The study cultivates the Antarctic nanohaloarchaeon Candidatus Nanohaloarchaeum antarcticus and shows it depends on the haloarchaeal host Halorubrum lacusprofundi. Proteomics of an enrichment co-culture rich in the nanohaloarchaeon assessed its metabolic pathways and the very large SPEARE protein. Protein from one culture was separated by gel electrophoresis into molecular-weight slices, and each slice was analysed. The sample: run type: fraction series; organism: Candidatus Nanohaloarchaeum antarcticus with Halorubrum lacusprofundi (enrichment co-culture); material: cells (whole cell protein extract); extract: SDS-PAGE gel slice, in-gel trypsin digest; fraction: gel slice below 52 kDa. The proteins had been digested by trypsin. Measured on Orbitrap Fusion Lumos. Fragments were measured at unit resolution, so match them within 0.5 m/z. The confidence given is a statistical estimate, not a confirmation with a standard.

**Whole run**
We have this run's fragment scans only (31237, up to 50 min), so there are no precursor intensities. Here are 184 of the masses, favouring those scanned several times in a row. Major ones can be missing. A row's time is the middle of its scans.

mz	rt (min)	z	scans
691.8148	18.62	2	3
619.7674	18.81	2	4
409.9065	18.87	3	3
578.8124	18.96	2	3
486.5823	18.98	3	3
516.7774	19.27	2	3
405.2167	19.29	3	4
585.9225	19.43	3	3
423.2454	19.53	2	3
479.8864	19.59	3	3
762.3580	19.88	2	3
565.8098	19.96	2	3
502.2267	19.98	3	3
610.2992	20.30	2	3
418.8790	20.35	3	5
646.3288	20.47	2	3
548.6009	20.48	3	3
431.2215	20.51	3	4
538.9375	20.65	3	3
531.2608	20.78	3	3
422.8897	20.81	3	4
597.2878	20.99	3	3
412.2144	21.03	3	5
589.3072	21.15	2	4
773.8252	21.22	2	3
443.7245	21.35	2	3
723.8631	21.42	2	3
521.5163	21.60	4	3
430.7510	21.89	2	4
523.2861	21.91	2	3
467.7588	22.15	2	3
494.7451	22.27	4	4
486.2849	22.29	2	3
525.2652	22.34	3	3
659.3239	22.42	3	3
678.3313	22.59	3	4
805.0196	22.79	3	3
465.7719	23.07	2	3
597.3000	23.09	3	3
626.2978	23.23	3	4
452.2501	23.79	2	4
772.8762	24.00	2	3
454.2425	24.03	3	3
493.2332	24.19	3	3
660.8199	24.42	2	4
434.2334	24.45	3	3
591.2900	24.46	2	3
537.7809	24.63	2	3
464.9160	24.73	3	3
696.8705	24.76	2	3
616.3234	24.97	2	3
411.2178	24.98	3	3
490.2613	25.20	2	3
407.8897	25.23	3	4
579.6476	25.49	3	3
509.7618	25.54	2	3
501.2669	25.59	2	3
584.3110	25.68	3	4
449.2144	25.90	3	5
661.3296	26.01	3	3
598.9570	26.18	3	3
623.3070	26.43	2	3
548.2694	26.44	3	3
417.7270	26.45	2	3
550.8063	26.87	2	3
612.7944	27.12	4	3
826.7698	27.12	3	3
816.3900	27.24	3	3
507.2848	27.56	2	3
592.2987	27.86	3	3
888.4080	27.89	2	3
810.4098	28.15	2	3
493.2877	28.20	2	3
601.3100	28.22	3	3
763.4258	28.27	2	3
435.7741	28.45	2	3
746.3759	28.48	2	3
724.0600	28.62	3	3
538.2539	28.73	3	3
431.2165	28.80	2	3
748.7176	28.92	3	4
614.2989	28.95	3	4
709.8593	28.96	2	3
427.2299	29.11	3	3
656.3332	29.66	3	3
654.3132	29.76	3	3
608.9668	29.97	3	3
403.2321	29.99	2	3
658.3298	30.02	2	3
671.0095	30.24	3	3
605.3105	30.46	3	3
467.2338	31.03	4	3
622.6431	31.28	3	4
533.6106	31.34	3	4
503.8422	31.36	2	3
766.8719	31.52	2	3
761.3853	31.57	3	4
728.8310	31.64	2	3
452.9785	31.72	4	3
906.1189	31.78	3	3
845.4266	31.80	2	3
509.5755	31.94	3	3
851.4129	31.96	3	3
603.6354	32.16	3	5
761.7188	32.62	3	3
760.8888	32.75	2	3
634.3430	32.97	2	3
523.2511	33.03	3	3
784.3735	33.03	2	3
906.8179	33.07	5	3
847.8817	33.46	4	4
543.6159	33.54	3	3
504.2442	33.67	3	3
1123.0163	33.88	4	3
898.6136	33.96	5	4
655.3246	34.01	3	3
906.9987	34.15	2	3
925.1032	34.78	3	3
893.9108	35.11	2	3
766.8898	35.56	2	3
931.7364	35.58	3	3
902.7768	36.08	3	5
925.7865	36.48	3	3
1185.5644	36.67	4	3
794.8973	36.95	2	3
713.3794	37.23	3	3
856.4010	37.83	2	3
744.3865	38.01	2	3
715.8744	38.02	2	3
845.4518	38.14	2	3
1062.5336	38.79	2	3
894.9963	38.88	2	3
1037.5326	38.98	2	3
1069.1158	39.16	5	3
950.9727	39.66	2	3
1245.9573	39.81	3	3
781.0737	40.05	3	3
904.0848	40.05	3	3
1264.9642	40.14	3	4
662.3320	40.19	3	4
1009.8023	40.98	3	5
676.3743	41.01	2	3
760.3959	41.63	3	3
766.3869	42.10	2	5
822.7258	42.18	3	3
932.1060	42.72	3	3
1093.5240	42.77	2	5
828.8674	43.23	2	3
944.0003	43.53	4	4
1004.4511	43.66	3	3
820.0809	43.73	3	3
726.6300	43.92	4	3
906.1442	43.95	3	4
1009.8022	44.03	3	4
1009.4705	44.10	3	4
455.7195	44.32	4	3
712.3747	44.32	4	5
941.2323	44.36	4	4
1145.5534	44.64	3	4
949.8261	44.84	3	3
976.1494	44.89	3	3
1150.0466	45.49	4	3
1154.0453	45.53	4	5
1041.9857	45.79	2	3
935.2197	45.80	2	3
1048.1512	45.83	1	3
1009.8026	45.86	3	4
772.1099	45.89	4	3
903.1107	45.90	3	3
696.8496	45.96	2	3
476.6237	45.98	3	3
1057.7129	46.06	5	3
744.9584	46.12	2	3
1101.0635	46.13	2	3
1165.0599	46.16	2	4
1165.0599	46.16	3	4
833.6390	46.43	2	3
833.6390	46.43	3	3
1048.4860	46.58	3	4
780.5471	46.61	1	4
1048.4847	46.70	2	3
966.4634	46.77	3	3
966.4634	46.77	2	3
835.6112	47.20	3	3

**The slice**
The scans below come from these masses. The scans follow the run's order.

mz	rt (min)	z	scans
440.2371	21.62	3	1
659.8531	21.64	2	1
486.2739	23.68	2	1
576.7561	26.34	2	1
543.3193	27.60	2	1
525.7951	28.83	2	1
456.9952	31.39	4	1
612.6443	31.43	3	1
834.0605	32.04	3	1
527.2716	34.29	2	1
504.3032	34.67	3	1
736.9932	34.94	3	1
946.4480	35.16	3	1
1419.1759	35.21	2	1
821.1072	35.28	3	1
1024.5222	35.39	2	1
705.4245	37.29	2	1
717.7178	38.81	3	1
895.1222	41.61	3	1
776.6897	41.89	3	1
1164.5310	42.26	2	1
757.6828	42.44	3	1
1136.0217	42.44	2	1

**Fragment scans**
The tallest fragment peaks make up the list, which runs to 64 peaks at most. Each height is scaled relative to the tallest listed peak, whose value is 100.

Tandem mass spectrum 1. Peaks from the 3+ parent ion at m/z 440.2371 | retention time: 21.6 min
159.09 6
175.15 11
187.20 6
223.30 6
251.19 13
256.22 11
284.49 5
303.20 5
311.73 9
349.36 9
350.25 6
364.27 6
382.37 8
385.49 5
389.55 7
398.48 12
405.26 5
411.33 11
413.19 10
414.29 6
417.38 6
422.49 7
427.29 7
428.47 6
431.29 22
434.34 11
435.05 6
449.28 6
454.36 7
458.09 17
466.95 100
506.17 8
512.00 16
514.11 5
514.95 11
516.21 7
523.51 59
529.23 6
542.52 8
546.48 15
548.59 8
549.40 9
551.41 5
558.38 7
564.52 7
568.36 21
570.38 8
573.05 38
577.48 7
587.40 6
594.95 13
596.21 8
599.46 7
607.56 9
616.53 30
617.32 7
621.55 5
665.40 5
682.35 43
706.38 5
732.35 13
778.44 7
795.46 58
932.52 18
Putative IDs: {"SSVIHLNHQQR": 0.99}
Peak labels: 175.15 y1 or b2, 256.22 b3-H2O, 303.20 y2, 311.73 y7 3+, 349.36 y8 3+, 398.48 y6 2+, 411.33 y10 3+, 413.19 y3-H2O, 431.29 y3, 434.34 prec-H2O 3+, 466.95 y7 2+, 523.51 y8 2+, 568.36 y4, 573.05 y9 2+ or b10 2+, 607.56 y10-H2O 2+, 616.53 y10 2+, 682.35 y5, 778.44 y6-NH3, 795.46 y6, 932.52 y7

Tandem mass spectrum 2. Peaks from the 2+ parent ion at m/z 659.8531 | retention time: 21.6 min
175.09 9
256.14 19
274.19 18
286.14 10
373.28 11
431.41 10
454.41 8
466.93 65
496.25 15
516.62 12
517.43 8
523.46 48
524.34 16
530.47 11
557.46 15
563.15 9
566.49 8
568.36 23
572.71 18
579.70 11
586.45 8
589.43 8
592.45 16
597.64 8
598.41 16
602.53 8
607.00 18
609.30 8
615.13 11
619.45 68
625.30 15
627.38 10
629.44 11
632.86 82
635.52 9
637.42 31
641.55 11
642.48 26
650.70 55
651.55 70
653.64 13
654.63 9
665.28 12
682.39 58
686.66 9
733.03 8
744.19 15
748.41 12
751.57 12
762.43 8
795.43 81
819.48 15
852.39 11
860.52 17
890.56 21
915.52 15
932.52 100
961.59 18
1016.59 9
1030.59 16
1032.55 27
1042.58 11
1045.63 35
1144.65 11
The same neutral mass as scan 1, at another charge and at about the same time. The peaks in common include that scan's y3, y4, y5, y6, y7, y7 2+ and y8 2+.
Putative IDs: {"SSVIHLNHQQR": 0.99}
Peak labels: 175.09 b2 or y1, 256.14 b3-H2O, 274.19 b3, 431.41 y3, 466.93 y7 2+, 523.46 y8 2+, 568.36 y4, 609.30 a6, 619.45 b6-H2O, 637.42 b6, 650.70 prec-H2O 2+, 682.39 y5, 751.57 b7, 795.43 y6, 860.52 a8, 915.52 y7-NH3, 932.52 y7, 1016.59 b9, 1045.63 y8, 1144.65 y9 or b10

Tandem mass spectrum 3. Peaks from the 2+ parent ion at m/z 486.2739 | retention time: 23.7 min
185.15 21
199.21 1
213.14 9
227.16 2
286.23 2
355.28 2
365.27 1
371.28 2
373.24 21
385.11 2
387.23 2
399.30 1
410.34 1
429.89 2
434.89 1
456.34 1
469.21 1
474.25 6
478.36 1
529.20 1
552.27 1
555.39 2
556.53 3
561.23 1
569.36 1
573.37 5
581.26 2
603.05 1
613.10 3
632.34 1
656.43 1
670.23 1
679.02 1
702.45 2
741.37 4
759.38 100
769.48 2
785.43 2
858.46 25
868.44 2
Putative IDs: {"IVGEVTPEK": 0.98}
Peak labels: 185.15 a2, 213.14 b2, 373.24 y3, 429.89 y8 2+, 474.25 y4, 555.39 y5-H2O, 573.37 y5, 702.45 y6, 741.37 y7-H2O, 759.38 y7, 858.46 y8

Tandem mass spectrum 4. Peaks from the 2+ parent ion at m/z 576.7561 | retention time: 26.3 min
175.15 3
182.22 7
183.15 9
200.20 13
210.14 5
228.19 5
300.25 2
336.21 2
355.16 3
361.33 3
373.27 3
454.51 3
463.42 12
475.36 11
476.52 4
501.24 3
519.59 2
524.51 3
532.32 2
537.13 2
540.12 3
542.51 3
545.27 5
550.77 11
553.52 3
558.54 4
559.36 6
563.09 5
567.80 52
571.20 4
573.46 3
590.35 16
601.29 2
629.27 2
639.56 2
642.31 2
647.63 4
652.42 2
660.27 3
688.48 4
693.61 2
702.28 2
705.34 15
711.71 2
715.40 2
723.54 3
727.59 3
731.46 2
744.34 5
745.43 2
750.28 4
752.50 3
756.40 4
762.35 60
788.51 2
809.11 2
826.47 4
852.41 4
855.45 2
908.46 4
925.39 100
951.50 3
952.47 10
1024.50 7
Putative IDs: {"QVYGDDNWR": 0.99}
Peak labels: 175.15 y1, 200.20 a2, 210.14 b2-H2O, 228.19 b2, 361.33 y2, 373.27 b3-H2O, 463.42 y7 2+, 475.36 y3, 476.52 y3 isotope, 545.27 b5-H2O, 567.80 prec-H2O 2+, 590.35 y4, 660.27 b6-H2O, 705.34 y5, 744.34 y6-H2O, 762.35 y6, 908.46 y7-NH3, 925.39 y7, 1024.50 y8

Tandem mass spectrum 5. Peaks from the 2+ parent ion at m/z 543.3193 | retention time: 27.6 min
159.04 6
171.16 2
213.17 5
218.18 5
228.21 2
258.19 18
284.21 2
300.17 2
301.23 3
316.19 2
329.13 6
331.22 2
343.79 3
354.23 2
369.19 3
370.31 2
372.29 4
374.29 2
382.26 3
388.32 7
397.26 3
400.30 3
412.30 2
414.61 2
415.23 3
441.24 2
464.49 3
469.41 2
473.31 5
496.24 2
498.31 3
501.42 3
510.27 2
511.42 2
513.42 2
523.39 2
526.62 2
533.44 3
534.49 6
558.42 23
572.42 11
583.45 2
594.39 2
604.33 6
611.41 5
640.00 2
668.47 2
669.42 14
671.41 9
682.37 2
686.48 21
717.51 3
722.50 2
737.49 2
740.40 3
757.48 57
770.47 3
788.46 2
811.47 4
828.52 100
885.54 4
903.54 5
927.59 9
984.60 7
Putative IDs: {"TGVAAQGLGIAK": 0.99}
Peak labels: 159.04 b2, 218.18 y2, 258.19 b3, 301.23 a4, 329.13 b4, 331.22 y3, 343.79 y7 2+, 372.29 a5, 382.26 b5-H2O, 388.32 y4, 400.30 b5, 501.42 y5, 510.27 b6-H2O, 558.42 y6, 668.47 y7-H2O, 669.42 y7-NH3, 686.48 y7, 737.49 b9-H2O, 740.40 y8-NH3, 757.48 y8, 811.47 y9-NH3, 828.52 y9, 927.59 y10, 984.60 y11

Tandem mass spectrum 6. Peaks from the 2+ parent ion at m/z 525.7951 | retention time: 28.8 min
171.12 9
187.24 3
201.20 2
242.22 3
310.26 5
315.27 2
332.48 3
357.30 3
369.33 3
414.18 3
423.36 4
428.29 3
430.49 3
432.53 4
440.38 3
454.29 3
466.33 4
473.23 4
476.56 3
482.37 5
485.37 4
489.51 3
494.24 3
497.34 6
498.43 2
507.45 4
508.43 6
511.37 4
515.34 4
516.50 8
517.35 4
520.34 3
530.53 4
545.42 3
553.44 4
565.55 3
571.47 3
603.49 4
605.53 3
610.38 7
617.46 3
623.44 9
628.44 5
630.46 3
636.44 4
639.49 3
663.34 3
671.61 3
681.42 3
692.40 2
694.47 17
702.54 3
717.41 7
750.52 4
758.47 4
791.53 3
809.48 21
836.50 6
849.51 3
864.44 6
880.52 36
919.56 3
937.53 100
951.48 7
Putative IDs: {"IGADAVTIYK": 0.99}
Peak labels: 171.12 b2, 242.22 b3, 310.26 y2, 357.30 b4, 423.36 y3, 428.29 b5, 516.50 prec-H2O 2+, 610.38 b7-H2O, 623.44 y5, 628.44 b7, 694.47 y6, 791.53 y7-H2O, 809.48 y7, 880.52 y8, 919.56 y9-H2O, 937.53 y9

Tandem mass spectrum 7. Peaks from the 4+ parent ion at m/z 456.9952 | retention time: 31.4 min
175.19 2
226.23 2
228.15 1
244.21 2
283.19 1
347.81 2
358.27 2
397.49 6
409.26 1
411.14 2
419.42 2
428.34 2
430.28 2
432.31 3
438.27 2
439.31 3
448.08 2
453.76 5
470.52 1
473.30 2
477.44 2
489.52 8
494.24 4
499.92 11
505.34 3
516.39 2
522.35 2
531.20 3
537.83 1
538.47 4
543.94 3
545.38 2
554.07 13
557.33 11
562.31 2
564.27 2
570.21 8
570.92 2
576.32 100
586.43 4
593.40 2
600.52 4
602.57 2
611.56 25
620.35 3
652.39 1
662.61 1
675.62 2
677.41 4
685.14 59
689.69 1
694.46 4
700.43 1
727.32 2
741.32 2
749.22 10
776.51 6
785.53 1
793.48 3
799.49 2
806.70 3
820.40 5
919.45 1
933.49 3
Putative IDs: {"VGGDKFDEAIVTYVRR": 0.99}
Peak labels: 175.19 y1, 439.31 b5-H2O, 489.52 y8 2+, 499.92 y12 3+, 554.07 y9 2+, 557.33 b11-H2O 2+ or y14 3+, 593.40 y4, 611.56 y10 2+, 677.41 y5-NH3, 685.14 y11 2+, 694.46 y5, 749.22 y12 2+, 776.51 y6-NH3, 793.48 y6, 806.70 y13 2+

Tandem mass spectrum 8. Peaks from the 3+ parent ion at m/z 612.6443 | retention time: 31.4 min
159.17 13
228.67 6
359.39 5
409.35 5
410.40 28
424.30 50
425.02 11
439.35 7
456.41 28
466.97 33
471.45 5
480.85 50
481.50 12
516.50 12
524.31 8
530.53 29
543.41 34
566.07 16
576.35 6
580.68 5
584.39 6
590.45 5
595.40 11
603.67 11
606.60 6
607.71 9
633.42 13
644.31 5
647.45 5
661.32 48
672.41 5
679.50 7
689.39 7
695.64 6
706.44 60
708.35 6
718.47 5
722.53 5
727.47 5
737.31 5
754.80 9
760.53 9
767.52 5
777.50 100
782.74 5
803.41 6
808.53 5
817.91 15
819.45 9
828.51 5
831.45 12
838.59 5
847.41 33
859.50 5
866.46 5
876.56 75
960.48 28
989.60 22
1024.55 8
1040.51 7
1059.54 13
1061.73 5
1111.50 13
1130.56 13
Putative IDs: {"AAEHDHWLVAYSPIAR": 0.99}
Peak labels: 159.17 Imm-W, 228.67 y4 2+, 359.39 y3, 409.35 b4, 424.30 b7 2+, 456.41 y4, 480.85 b8 2+, 524.31 b5, 530.53 b9 2+, 543.41 y5, 566.07 b10 2+, 633.42 a6, 647.45 b11 2+, 661.32 b6, 689.39 y6-NH3, 706.44 y6, 760.53 y7-NH3, 777.50 y7, 819.45 a7, 831.45 b15 2+, 838.59 y14-H2O 2+, 847.41 b7, 859.50 y8-NH3, 876.56 y8, 960.48 b8, 989.60 y9, 1059.54 b9, 1130.56 b10

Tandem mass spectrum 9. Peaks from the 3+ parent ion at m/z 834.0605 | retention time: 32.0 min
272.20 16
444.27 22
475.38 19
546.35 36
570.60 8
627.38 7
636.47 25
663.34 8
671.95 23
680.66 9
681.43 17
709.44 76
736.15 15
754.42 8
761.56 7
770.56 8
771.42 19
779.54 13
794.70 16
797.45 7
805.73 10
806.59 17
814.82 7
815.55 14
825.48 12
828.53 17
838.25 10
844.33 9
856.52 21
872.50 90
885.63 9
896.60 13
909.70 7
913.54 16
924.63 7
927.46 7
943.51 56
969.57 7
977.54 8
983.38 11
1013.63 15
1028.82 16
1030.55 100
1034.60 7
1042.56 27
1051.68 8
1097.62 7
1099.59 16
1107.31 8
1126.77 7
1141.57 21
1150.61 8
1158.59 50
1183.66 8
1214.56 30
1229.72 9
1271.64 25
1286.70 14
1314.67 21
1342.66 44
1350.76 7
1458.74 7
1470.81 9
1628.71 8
Putative IDs: {"TWRPPAFGEGDGAQSAYYASVNR": 0.99}
Peak labels: 272.20 y2-NH3, 444.27 b3, 475.38 y4, 546.35 y5, 627.38 b12-H2O 2+, 636.47 b12 2+, 671.95 b13 2+, 681.43 a6, 709.44 y6 or b6, 736.15 b14 2+, 770.56 b15-H2O 2+, 779.54 b15 2+, 856.52 b7, 872.50 y7, 896.60 y17 2+ or b17 2+, 913.54 b8, 943.51 y8, 1013.63 b19 2+, 1030.55 y9, 1042.56 b9, 1097.62 b21-H2O 2+, 1099.59 b10, 1107.31 y21 2+, 1141.57 y10-NH3, 1158.59 y10, 1214.56 b11, 1229.72 y11, 1271.64 b12, 1286.70 y12, 1342.66 b13, 1458.74 y14, 1470.81 b14, 1628.71 b16

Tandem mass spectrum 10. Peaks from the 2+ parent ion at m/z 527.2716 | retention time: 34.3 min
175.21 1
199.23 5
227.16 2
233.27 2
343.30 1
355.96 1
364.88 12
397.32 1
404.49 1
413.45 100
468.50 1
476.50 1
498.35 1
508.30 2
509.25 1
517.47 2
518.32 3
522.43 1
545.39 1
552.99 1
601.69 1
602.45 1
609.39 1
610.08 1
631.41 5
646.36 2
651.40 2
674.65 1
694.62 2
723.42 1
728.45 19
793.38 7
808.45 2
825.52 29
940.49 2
Putative IDs: unknown

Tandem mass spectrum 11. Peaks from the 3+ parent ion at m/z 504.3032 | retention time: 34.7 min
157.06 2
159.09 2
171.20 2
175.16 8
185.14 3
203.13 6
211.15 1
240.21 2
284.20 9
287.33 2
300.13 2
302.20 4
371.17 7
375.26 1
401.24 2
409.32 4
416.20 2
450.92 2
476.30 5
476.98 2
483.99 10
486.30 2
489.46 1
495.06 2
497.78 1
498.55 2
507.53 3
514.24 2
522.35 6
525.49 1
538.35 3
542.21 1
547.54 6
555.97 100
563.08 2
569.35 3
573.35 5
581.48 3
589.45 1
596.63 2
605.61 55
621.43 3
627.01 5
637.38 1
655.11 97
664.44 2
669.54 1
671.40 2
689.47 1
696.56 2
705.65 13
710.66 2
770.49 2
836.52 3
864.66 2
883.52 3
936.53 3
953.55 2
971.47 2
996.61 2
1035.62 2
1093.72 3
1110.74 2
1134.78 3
Putative IDs: {"TTVVPLLVDRIER": 0.99}
Peak labels: 157.06 y1-H2O, 185.14 b2-H2O, 203.13 b2, 284.20 b3-H2O, 302.20 b3, 450.92 y7 2+, 507.53 y8 2+, 555.97 y9 2+, 573.35 y4, 605.61 y10 2+, 655.11 y11 2+, 705.65 y12 2+, 883.52 y7-NH3, 1110.74 y9

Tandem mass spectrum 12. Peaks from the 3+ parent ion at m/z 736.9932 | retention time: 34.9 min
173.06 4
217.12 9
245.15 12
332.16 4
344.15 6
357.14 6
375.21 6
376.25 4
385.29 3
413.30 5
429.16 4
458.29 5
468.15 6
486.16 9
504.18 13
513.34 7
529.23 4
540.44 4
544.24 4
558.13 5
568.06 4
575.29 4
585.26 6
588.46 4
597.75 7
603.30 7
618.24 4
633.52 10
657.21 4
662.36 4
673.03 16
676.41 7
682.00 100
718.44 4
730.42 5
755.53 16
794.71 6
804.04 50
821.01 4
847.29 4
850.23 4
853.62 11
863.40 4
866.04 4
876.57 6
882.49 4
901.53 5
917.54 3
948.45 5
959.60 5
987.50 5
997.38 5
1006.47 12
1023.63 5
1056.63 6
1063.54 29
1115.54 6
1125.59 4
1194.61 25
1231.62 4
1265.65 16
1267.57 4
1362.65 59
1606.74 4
Putative IDs: {"DGSDEVPFPAMGGSWYHQTK": 0.99}
Peak labels: 173.06 b2, 357.14 b4-H2O, 375.21 b4, 486.16 b5-H2O, 504.18 b5, 513.34 y4, 575.29 a6, 585.26 b6-H2O, 597.75 y10 2+, 603.30 b6, 633.52 y11 2+, 673.03 y12-H2O 2+, 676.41 y5, 682.00 y12 2+, 755.53 y13 2+, 804.04 y14 2+, 847.29 b8, 853.62 y15 2+, 917.54 b17 2+, 1006.47 y8, 1063.54 y9, 1194.61 y10, 1265.65 y11, 1362.65 y12, 1606.74 y14

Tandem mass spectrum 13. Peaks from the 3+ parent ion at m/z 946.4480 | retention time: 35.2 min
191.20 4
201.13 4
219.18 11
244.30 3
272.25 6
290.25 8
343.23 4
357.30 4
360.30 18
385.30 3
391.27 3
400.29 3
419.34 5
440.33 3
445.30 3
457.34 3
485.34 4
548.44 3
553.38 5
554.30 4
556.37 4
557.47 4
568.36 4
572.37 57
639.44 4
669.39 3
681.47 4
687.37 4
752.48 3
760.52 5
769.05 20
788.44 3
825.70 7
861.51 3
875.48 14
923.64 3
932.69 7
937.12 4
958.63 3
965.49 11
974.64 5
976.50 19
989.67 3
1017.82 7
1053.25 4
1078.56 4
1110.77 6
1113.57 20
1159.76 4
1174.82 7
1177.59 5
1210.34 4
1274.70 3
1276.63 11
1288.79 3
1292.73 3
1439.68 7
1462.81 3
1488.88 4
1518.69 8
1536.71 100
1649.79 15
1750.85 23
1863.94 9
Putative IDs: {"FAAEAGADAGLITLPYYHTSTDPDGQR": 0.99}
Peak labels: 191.20 a2, 201.13 b2-H2O, 219.18 b2, 272.25 b3-H2O, 290.25 b3, 343.23 y3-NH3, 360.30 y3, 391.27 a4, 419.34 b4, 457.34 y4-H2O, 557.47 y10 2+, 572.37 y5, 669.39 y6-H2O, 687.37 y6, 769.05 y13 2+, 788.44 y7, 825.70 y14 2+, 861.51 b10, 875.48 y8, 932.69 y16 2+, 974.64 b11, 976.50 y9, 1017.82 y18 2+, 1053.25 y19 2+, 1110.77 y20 2+, 1113.57 y10, 1174.82 y22 2+, 1210.34 y23 2+, 1274.70 y24 2+, 1276.63 y11, 1439.68 y12, 1518.69 y13-H2O, 1536.71 y13, 1649.79 y14, 1750.85 y15, 1863.94 y16

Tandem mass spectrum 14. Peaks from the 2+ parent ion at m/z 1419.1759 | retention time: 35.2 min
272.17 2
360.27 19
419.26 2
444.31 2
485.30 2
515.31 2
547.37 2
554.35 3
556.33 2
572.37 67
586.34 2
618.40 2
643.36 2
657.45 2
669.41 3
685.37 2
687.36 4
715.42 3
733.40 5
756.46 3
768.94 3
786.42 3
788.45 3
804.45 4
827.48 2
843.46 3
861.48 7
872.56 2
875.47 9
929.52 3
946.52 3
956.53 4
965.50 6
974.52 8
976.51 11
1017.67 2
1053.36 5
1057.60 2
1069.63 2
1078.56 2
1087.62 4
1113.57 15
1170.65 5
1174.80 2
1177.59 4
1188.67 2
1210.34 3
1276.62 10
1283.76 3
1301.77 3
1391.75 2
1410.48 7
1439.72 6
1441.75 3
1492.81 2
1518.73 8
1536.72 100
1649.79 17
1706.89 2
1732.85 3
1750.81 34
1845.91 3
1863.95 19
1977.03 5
Same neutral mass as scan 13, in a different charge state and at about the same time. Recurring here: that scan's y11, y12, y13, y13 2+, y14, y15, y16 and y23 2+.
Putative IDs: {"FAAEAGADAGLITLPYYHTSTDPDGQR": 0.99}
Peak labels: 272.17 b3-H2O, 360.27 y3, 419.26 b4, 547.37 b6, 554.35 y5-H2O, 572.37 y5, 618.40 b7, 669.41 y6-H2O, 687.36 y6, 715.42 b8-H2O, 733.40 b8, 768.94 y13 2+, 786.42 b9-H2O, 788.45 y7, 804.45 b9, 843.46 b10-H2O, 861.48 b10, 875.47 y8, 946.52 a11, 956.53 b11-H2O, 974.52 b11, 976.51 y9, 1069.63 b12-H2O, 1087.62 b12, 1113.57 y10, 1170.65 b13-H2O, 1188.67 b13, 1210.34 y23 2+, 1276.62 y11, 1283.76 b14-H2O, 1301.77 b14, 1410.48 prec-H2O 2+, 1439.72 y12, 1518.73 y13-H2O, 1536.72 y13, 1649.79 y14, 1706.89 b17-H2O, 1732.85 y15-H2O, 1750.81 y15, 1845.91 y16-H2O, 1863.95 y16, 1977.03 y17

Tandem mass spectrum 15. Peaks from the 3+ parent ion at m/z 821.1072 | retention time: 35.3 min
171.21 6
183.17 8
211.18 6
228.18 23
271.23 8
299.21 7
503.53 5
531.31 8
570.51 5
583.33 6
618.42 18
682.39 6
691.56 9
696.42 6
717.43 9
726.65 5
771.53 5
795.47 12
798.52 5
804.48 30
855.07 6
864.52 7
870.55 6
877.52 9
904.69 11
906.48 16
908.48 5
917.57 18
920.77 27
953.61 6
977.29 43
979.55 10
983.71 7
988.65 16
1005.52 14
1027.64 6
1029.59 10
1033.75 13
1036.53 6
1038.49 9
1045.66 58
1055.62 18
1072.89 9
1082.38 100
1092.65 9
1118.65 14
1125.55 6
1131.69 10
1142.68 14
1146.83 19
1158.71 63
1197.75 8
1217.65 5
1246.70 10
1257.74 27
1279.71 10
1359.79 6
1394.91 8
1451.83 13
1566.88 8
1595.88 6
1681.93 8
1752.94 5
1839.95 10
Putative IDs: {"AVGAPILSADDGHVLGAISVSGPTTR": 0.99}
Peak labels: 171.21 b2, 211.18 b3-NH3, 228.18 b3, 271.23 a4, 299.21 b4, 531.31 y5, 618.42 y6, 691.56 b8-H2O, 717.43 y7, 726.65 y15 2+, 804.48 y8, 917.57 y9, 920.77 y19 2+, 977.29 y20 2+, 988.65 y10, 1027.64 y11-H2O, 1033.75 y21 2+, 1045.66 y11, 1082.38 y22 2+, 1158.71 y12, 1257.74 y13, 1394.91 y14, 1451.83 y15, 1566.88 y16, 1681.93 y17, 1752.94 y18, 1839.95 y19

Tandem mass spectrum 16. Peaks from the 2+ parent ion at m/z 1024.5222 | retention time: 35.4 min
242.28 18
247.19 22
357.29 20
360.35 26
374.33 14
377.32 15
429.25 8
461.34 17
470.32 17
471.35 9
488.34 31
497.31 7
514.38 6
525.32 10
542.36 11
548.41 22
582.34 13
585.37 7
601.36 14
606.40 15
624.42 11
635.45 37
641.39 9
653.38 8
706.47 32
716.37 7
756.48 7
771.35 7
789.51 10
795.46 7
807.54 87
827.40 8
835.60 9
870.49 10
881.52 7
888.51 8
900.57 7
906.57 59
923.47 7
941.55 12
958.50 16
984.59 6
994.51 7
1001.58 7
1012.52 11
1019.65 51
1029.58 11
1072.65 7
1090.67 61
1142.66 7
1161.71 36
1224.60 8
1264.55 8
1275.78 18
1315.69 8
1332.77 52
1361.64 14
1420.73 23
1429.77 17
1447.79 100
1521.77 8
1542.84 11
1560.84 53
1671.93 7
Putative IDs: {"MDLQIDGNAALVTASSSGLGK": 0.99}
Peak labels: 247.19 b2, 357.29 y4-NH3, 360.35 b3, 374.33 y4, 461.34 y5, 470.32 b4-H2O, 488.34 b4, 548.41 y6, 601.36 b5, 635.45 y7, 706.47 y8, 716.37 b6, 756.48 b7-NH3, 789.51 y9-H2O, 807.54 y9, 870.49 b8-NH3, 888.51 y10-H2O, 906.57 y10, 941.55 b9-NH3, 958.50 b9, 1012.52 b10-NH3, 1019.65 y11, 1029.58 b10, 1072.65 y12-H2O, 1090.67 y12, 1142.66 b11, 1161.71 y13, 1224.60 b12-NH3, 1275.78 y14, 1315.69 y15-NH3, 1332.77 y15, 1429.77 y16-H2O, 1447.79 y16, 1542.84 y17-H2O, 1560.84 y17, 1671.93 y18-NH3

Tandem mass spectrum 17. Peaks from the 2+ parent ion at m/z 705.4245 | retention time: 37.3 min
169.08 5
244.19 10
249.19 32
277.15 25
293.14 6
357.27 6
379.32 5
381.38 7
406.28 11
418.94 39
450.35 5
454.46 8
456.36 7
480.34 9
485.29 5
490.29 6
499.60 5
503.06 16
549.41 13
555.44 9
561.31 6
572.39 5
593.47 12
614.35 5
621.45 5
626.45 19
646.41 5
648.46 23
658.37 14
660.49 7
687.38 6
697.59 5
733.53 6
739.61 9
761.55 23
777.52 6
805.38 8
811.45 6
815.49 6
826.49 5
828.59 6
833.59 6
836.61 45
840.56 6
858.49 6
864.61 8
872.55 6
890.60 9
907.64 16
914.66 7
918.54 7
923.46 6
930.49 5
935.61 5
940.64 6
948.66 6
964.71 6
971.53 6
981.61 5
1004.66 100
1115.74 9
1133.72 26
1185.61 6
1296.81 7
Putative IDs: {"IYEPAPIAVVLPK": 0.99}
Peak labels: 244.19 y2, 249.19 a2, 277.15 b2, 357.27 y3, 406.28 b3, 418.94 y8 2+, 454.46 y9 2+, 456.36 y4, 485.29 b4-H2O, 503.06 y10 2+, 555.44 y5, 626.45 y6, 739.61 y7, 836.61 y8, 890.60 y9-NH3, 907.64 y9, 1004.66 y10, 1115.74 y11-H2O, 1133.72 y11, 1296.81 y12

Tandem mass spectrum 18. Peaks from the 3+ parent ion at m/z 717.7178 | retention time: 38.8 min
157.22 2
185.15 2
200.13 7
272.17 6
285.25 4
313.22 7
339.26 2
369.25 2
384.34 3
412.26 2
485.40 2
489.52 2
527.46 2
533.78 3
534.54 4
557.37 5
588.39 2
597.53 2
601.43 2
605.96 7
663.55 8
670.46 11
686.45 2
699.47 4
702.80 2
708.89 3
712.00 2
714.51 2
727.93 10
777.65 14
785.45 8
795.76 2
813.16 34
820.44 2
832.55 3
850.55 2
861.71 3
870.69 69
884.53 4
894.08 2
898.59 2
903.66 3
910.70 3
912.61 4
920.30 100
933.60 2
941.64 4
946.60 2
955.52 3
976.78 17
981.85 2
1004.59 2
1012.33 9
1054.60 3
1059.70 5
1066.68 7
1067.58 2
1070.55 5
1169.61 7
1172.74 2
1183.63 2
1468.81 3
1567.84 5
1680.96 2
Putative IDs: {"GAAIVDAVEDRLGVDLGVEPR": 0.99}
Peak labels: 200.13 b3, 272.17 y2, 285.25 a4, 313.22 b4, 412.26 b5, 527.46 b6, 557.37 y5, 663.55 y12 2+, 670.46 y6, 727.93 y13 2+, 777.65 y14 2+, 785.45 y7, 813.16 y15 2+, 870.69 y16 2+, 884.53 y8, 920.30 y17 2+, 976.78 y18 2+, 1012.33 y19 2+, 1054.60 y10

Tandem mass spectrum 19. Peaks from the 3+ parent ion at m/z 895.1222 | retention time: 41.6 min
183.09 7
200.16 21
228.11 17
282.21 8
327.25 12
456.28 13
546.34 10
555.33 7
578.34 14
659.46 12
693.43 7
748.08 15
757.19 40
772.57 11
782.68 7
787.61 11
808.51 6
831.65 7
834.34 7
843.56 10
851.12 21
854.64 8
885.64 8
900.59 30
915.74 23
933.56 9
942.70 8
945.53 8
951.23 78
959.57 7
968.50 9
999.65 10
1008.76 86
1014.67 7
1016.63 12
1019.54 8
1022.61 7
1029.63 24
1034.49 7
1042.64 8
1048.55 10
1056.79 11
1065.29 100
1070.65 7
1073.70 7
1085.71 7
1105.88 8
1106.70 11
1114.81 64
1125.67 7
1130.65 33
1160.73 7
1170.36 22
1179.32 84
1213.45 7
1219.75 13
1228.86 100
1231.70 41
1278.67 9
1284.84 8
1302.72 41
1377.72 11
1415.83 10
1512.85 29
Putative IDs: {"NIVEVLDAEQNYYVALRDFANAR": 0.99}
Peak labels: 200.16 a2, 228.11 b2, 327.25 b3, 456.28 b4, 555.33 b5, 578.34 y5, 693.43 y6, 851.12 y14 2+, 854.64 b8, 915.74 y15 2+, 945.53 y8-NH3, 951.23 y16 2+, 999.65 y17-H2O 2+, 1008.76 y17 2+, 1016.63 y9-NH3, 1065.29 y18 2+, 1114.81 y19 2+, 1170.36 y20-H2O 2+, 1179.32 y20 2+, 1219.75 b21 2+ or y21-H2O 2+, 1228.86 y21 2+, 1278.67 y11-NH3

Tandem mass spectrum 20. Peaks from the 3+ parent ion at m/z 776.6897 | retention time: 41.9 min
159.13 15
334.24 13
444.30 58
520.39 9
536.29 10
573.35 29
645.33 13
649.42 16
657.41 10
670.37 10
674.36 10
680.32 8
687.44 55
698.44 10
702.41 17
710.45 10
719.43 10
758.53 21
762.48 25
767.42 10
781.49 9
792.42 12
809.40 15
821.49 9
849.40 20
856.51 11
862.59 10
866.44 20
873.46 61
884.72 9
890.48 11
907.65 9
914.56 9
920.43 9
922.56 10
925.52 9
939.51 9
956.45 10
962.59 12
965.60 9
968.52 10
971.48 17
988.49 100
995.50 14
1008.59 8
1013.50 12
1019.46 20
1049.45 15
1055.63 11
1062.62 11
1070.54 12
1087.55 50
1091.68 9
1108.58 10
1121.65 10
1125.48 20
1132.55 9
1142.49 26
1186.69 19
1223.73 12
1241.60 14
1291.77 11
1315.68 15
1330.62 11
Putative IDs: {"GEFVD(cam)NFFEVVDWNEPATR": 0.65, "none of these": 0.35}
Peak labels: 159.13 Imm-W, 334.24 b3, 444.30 y4, 573.35 y5, 670.37 y6-NH3, 687.44 y6, 719.43 b6 or b12-H2O 2+, 821.49 b13 2+, 849.40 b7-NH3, 862.59 y14 2+, 866.44 b7, 873.46 y7, 971.48 y8-NH3, 988.49 y8, 995.50 b8-H2O, 1013.50 b8, 1070.54 y9-NH3, 1087.55 y9, 1142.49 b9, 1186.69 y10, 1241.60 b10, 1315.68 y11

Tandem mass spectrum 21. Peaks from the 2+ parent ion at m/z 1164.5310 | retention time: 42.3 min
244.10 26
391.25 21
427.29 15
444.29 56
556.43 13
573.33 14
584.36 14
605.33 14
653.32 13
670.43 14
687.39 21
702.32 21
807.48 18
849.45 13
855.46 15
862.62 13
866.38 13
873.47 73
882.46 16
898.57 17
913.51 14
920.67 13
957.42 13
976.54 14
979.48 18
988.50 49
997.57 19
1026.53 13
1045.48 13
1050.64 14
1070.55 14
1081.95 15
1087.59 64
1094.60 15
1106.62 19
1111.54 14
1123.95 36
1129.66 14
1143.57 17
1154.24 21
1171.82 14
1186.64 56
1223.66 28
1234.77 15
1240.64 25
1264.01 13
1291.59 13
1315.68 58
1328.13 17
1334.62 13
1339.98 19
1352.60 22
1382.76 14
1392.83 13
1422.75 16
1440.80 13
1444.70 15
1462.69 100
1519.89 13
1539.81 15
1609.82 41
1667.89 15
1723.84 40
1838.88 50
Putative IDs: {"GE(cam)FVDNFFEVVDWNEPATR": 0.65, "(cam)-GEFVDNFFEVVDWNEPATR": 0.05, "none of these": 0.30}
Same sequence; the site is what is uncertain.
Peak labels, taking the likeliest candidate: 244.10 b2, 391.25 b3, 427.29 y4-NH3, 444.29 y4, 573.33 y5, 605.33 b5, 670.43 y6-NH3, 687.39 y6, 702.32 b6-NH3, 849.45 b7-NH3, 855.46 y7-H2O, 862.62 y14 2+, 866.38 b7, 873.47 y7, 988.50 y8, 1070.55 y9-NH3, 1087.59 y9, 1186.64 y10, 1223.66 b10-H2O, 1315.68 y11, 1444.70 y12-H2O, 1462.69 y12, 1609.82 y13, 1723.84 y14, 1838.88 y15

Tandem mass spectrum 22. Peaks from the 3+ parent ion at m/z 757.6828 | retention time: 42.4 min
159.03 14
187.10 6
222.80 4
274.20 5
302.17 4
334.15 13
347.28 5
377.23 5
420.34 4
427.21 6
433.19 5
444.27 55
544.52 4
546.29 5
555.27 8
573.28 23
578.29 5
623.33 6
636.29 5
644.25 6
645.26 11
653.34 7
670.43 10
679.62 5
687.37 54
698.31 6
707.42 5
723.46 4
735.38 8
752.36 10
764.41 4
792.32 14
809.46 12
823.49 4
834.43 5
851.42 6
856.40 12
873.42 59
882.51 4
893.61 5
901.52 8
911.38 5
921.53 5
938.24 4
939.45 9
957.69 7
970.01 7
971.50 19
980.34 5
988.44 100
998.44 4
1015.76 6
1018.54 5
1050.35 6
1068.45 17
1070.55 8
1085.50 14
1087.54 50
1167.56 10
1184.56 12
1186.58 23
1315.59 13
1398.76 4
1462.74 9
Putative IDs: {"GEFVDNFFEVVDWNEPATR": 0.99}
Peak labels: 159.03 Imm-W, 187.10 b2, 222.80 y4 2+, 334.15 b3, 347.28 y3, 427.21 y4-NH3, 433.19 b4, 444.27 y4, 544.52 y9 2+, 555.27 y5-H2O, 573.28 y5, 644.25 b6-H2O, 645.26 b6-NH3, 670.43 y6-NH3, 687.37 y6, 792.32 b7-NH3, 809.46 b7, 856.40 y7-NH3, 873.42 y7, 939.45 b8-NH3, 971.50 y8-NH3, 988.44 y8, 998.44 b17 2+, 1068.45 b9-NH3, 1070.55 y9-NH3, 1085.50 b9, 1087.54 y9, 1167.56 b10-NH3, 1184.56 b10, 1186.58 y10, 1315.59 y11, 1398.76 b12, 1462.74 y12

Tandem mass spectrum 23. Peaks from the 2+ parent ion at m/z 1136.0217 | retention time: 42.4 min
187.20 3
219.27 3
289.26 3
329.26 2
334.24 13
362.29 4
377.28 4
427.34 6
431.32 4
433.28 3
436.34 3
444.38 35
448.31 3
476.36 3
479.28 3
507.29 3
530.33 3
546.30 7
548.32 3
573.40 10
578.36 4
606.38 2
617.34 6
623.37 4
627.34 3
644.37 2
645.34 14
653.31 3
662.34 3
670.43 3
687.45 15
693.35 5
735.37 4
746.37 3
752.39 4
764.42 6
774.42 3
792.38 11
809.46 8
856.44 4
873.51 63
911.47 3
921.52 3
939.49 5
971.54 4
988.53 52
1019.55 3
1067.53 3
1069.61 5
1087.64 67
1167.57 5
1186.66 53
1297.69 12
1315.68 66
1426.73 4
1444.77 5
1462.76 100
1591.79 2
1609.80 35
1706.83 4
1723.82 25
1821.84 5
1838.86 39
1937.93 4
Same neutral mass as scan 22, in a different charge state and at about the same time. Recurring here: scan 22's y5, y6, y7, y8, y9, y10, y11 and y12.
Putative IDs: {"GEFVDNFFEVVDWNEPATR": 0.99}
Peak labels: 187.20 b2, 329.26 y3-H2O, 334.24 b3, 427.34 y4-NH3, 433.28 b4, 444.38 y4, 530.33 b5-H2O, 548.32 b5, 573.40 y5, 644.37 b6-H2O, 645.34 b6-NH3, 662.34 b6, 670.43 y6-NH3, 687.45 y6, 792.38 b7-NH3, 809.46 b7, 856.44 y7-NH3, 873.51 y7, 939.49 b8-NH3, 971.54 y8-NH3, 988.53 y8, 1067.53 b9-H2O, 1069.61 y9-H2O, 1087.64 y9, 1167.57 b10-NH3, 1186.66 y10, 1297.69 y11-H2O, 1315.68 y11, 1444.77 y12-H2O, 1462.76 y12, 1591.79 y13-H2O, 1609.80 y13, 1706.83 y14-NH3, 1723.82 y14, 1821.84 y15-NH3, 1838.86 y15, 1937.93 y16

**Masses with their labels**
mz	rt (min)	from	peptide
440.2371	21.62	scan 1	SSVIHLNHQQR
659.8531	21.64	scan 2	SSVIHLNHQQR
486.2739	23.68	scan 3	IVGEVTPEK
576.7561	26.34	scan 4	QVYGDDNWR
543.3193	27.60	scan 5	TGVAAQGLGIAK
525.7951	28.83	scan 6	IGADAVTIYK
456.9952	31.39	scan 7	VGGDKFDEAIVTYVRR
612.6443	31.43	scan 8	AAEHDHWLVAYSPIAR
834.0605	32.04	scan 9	TWRPPAFGEGDGAQSAYYASVNR
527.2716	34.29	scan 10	unknown
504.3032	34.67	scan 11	TTVVPLLVDRIER
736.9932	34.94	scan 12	DGSDEVPFPAMGGSWYHQTK
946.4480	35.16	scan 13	FAAEAGADAGLITLPYYHTSTDPDGQR
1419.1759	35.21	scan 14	FAAEAGADAGLITLPYYHTSTDPDGQR
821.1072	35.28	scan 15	AVGAPILSADDGHVLGAISVSGPTTR
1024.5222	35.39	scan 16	MDLQIDGNAALVTASSSGLGK
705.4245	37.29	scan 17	IYEPAPIAVVLPK
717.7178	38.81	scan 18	GAAIVDAVEDRLGVDLGVEPR
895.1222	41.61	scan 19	NIVEVLDAEQNYYVALRDFANAR
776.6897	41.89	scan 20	GEFVD(cam)NFFEVVDWNEPATR (uncertain)
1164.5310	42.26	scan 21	GE(cam)FVDNFFEVVDWNEPATR (uncertain)
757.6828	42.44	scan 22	GEFVDNFFEVVDWNEPATR
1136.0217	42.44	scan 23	GEFVDNFFEVVDWNEPATR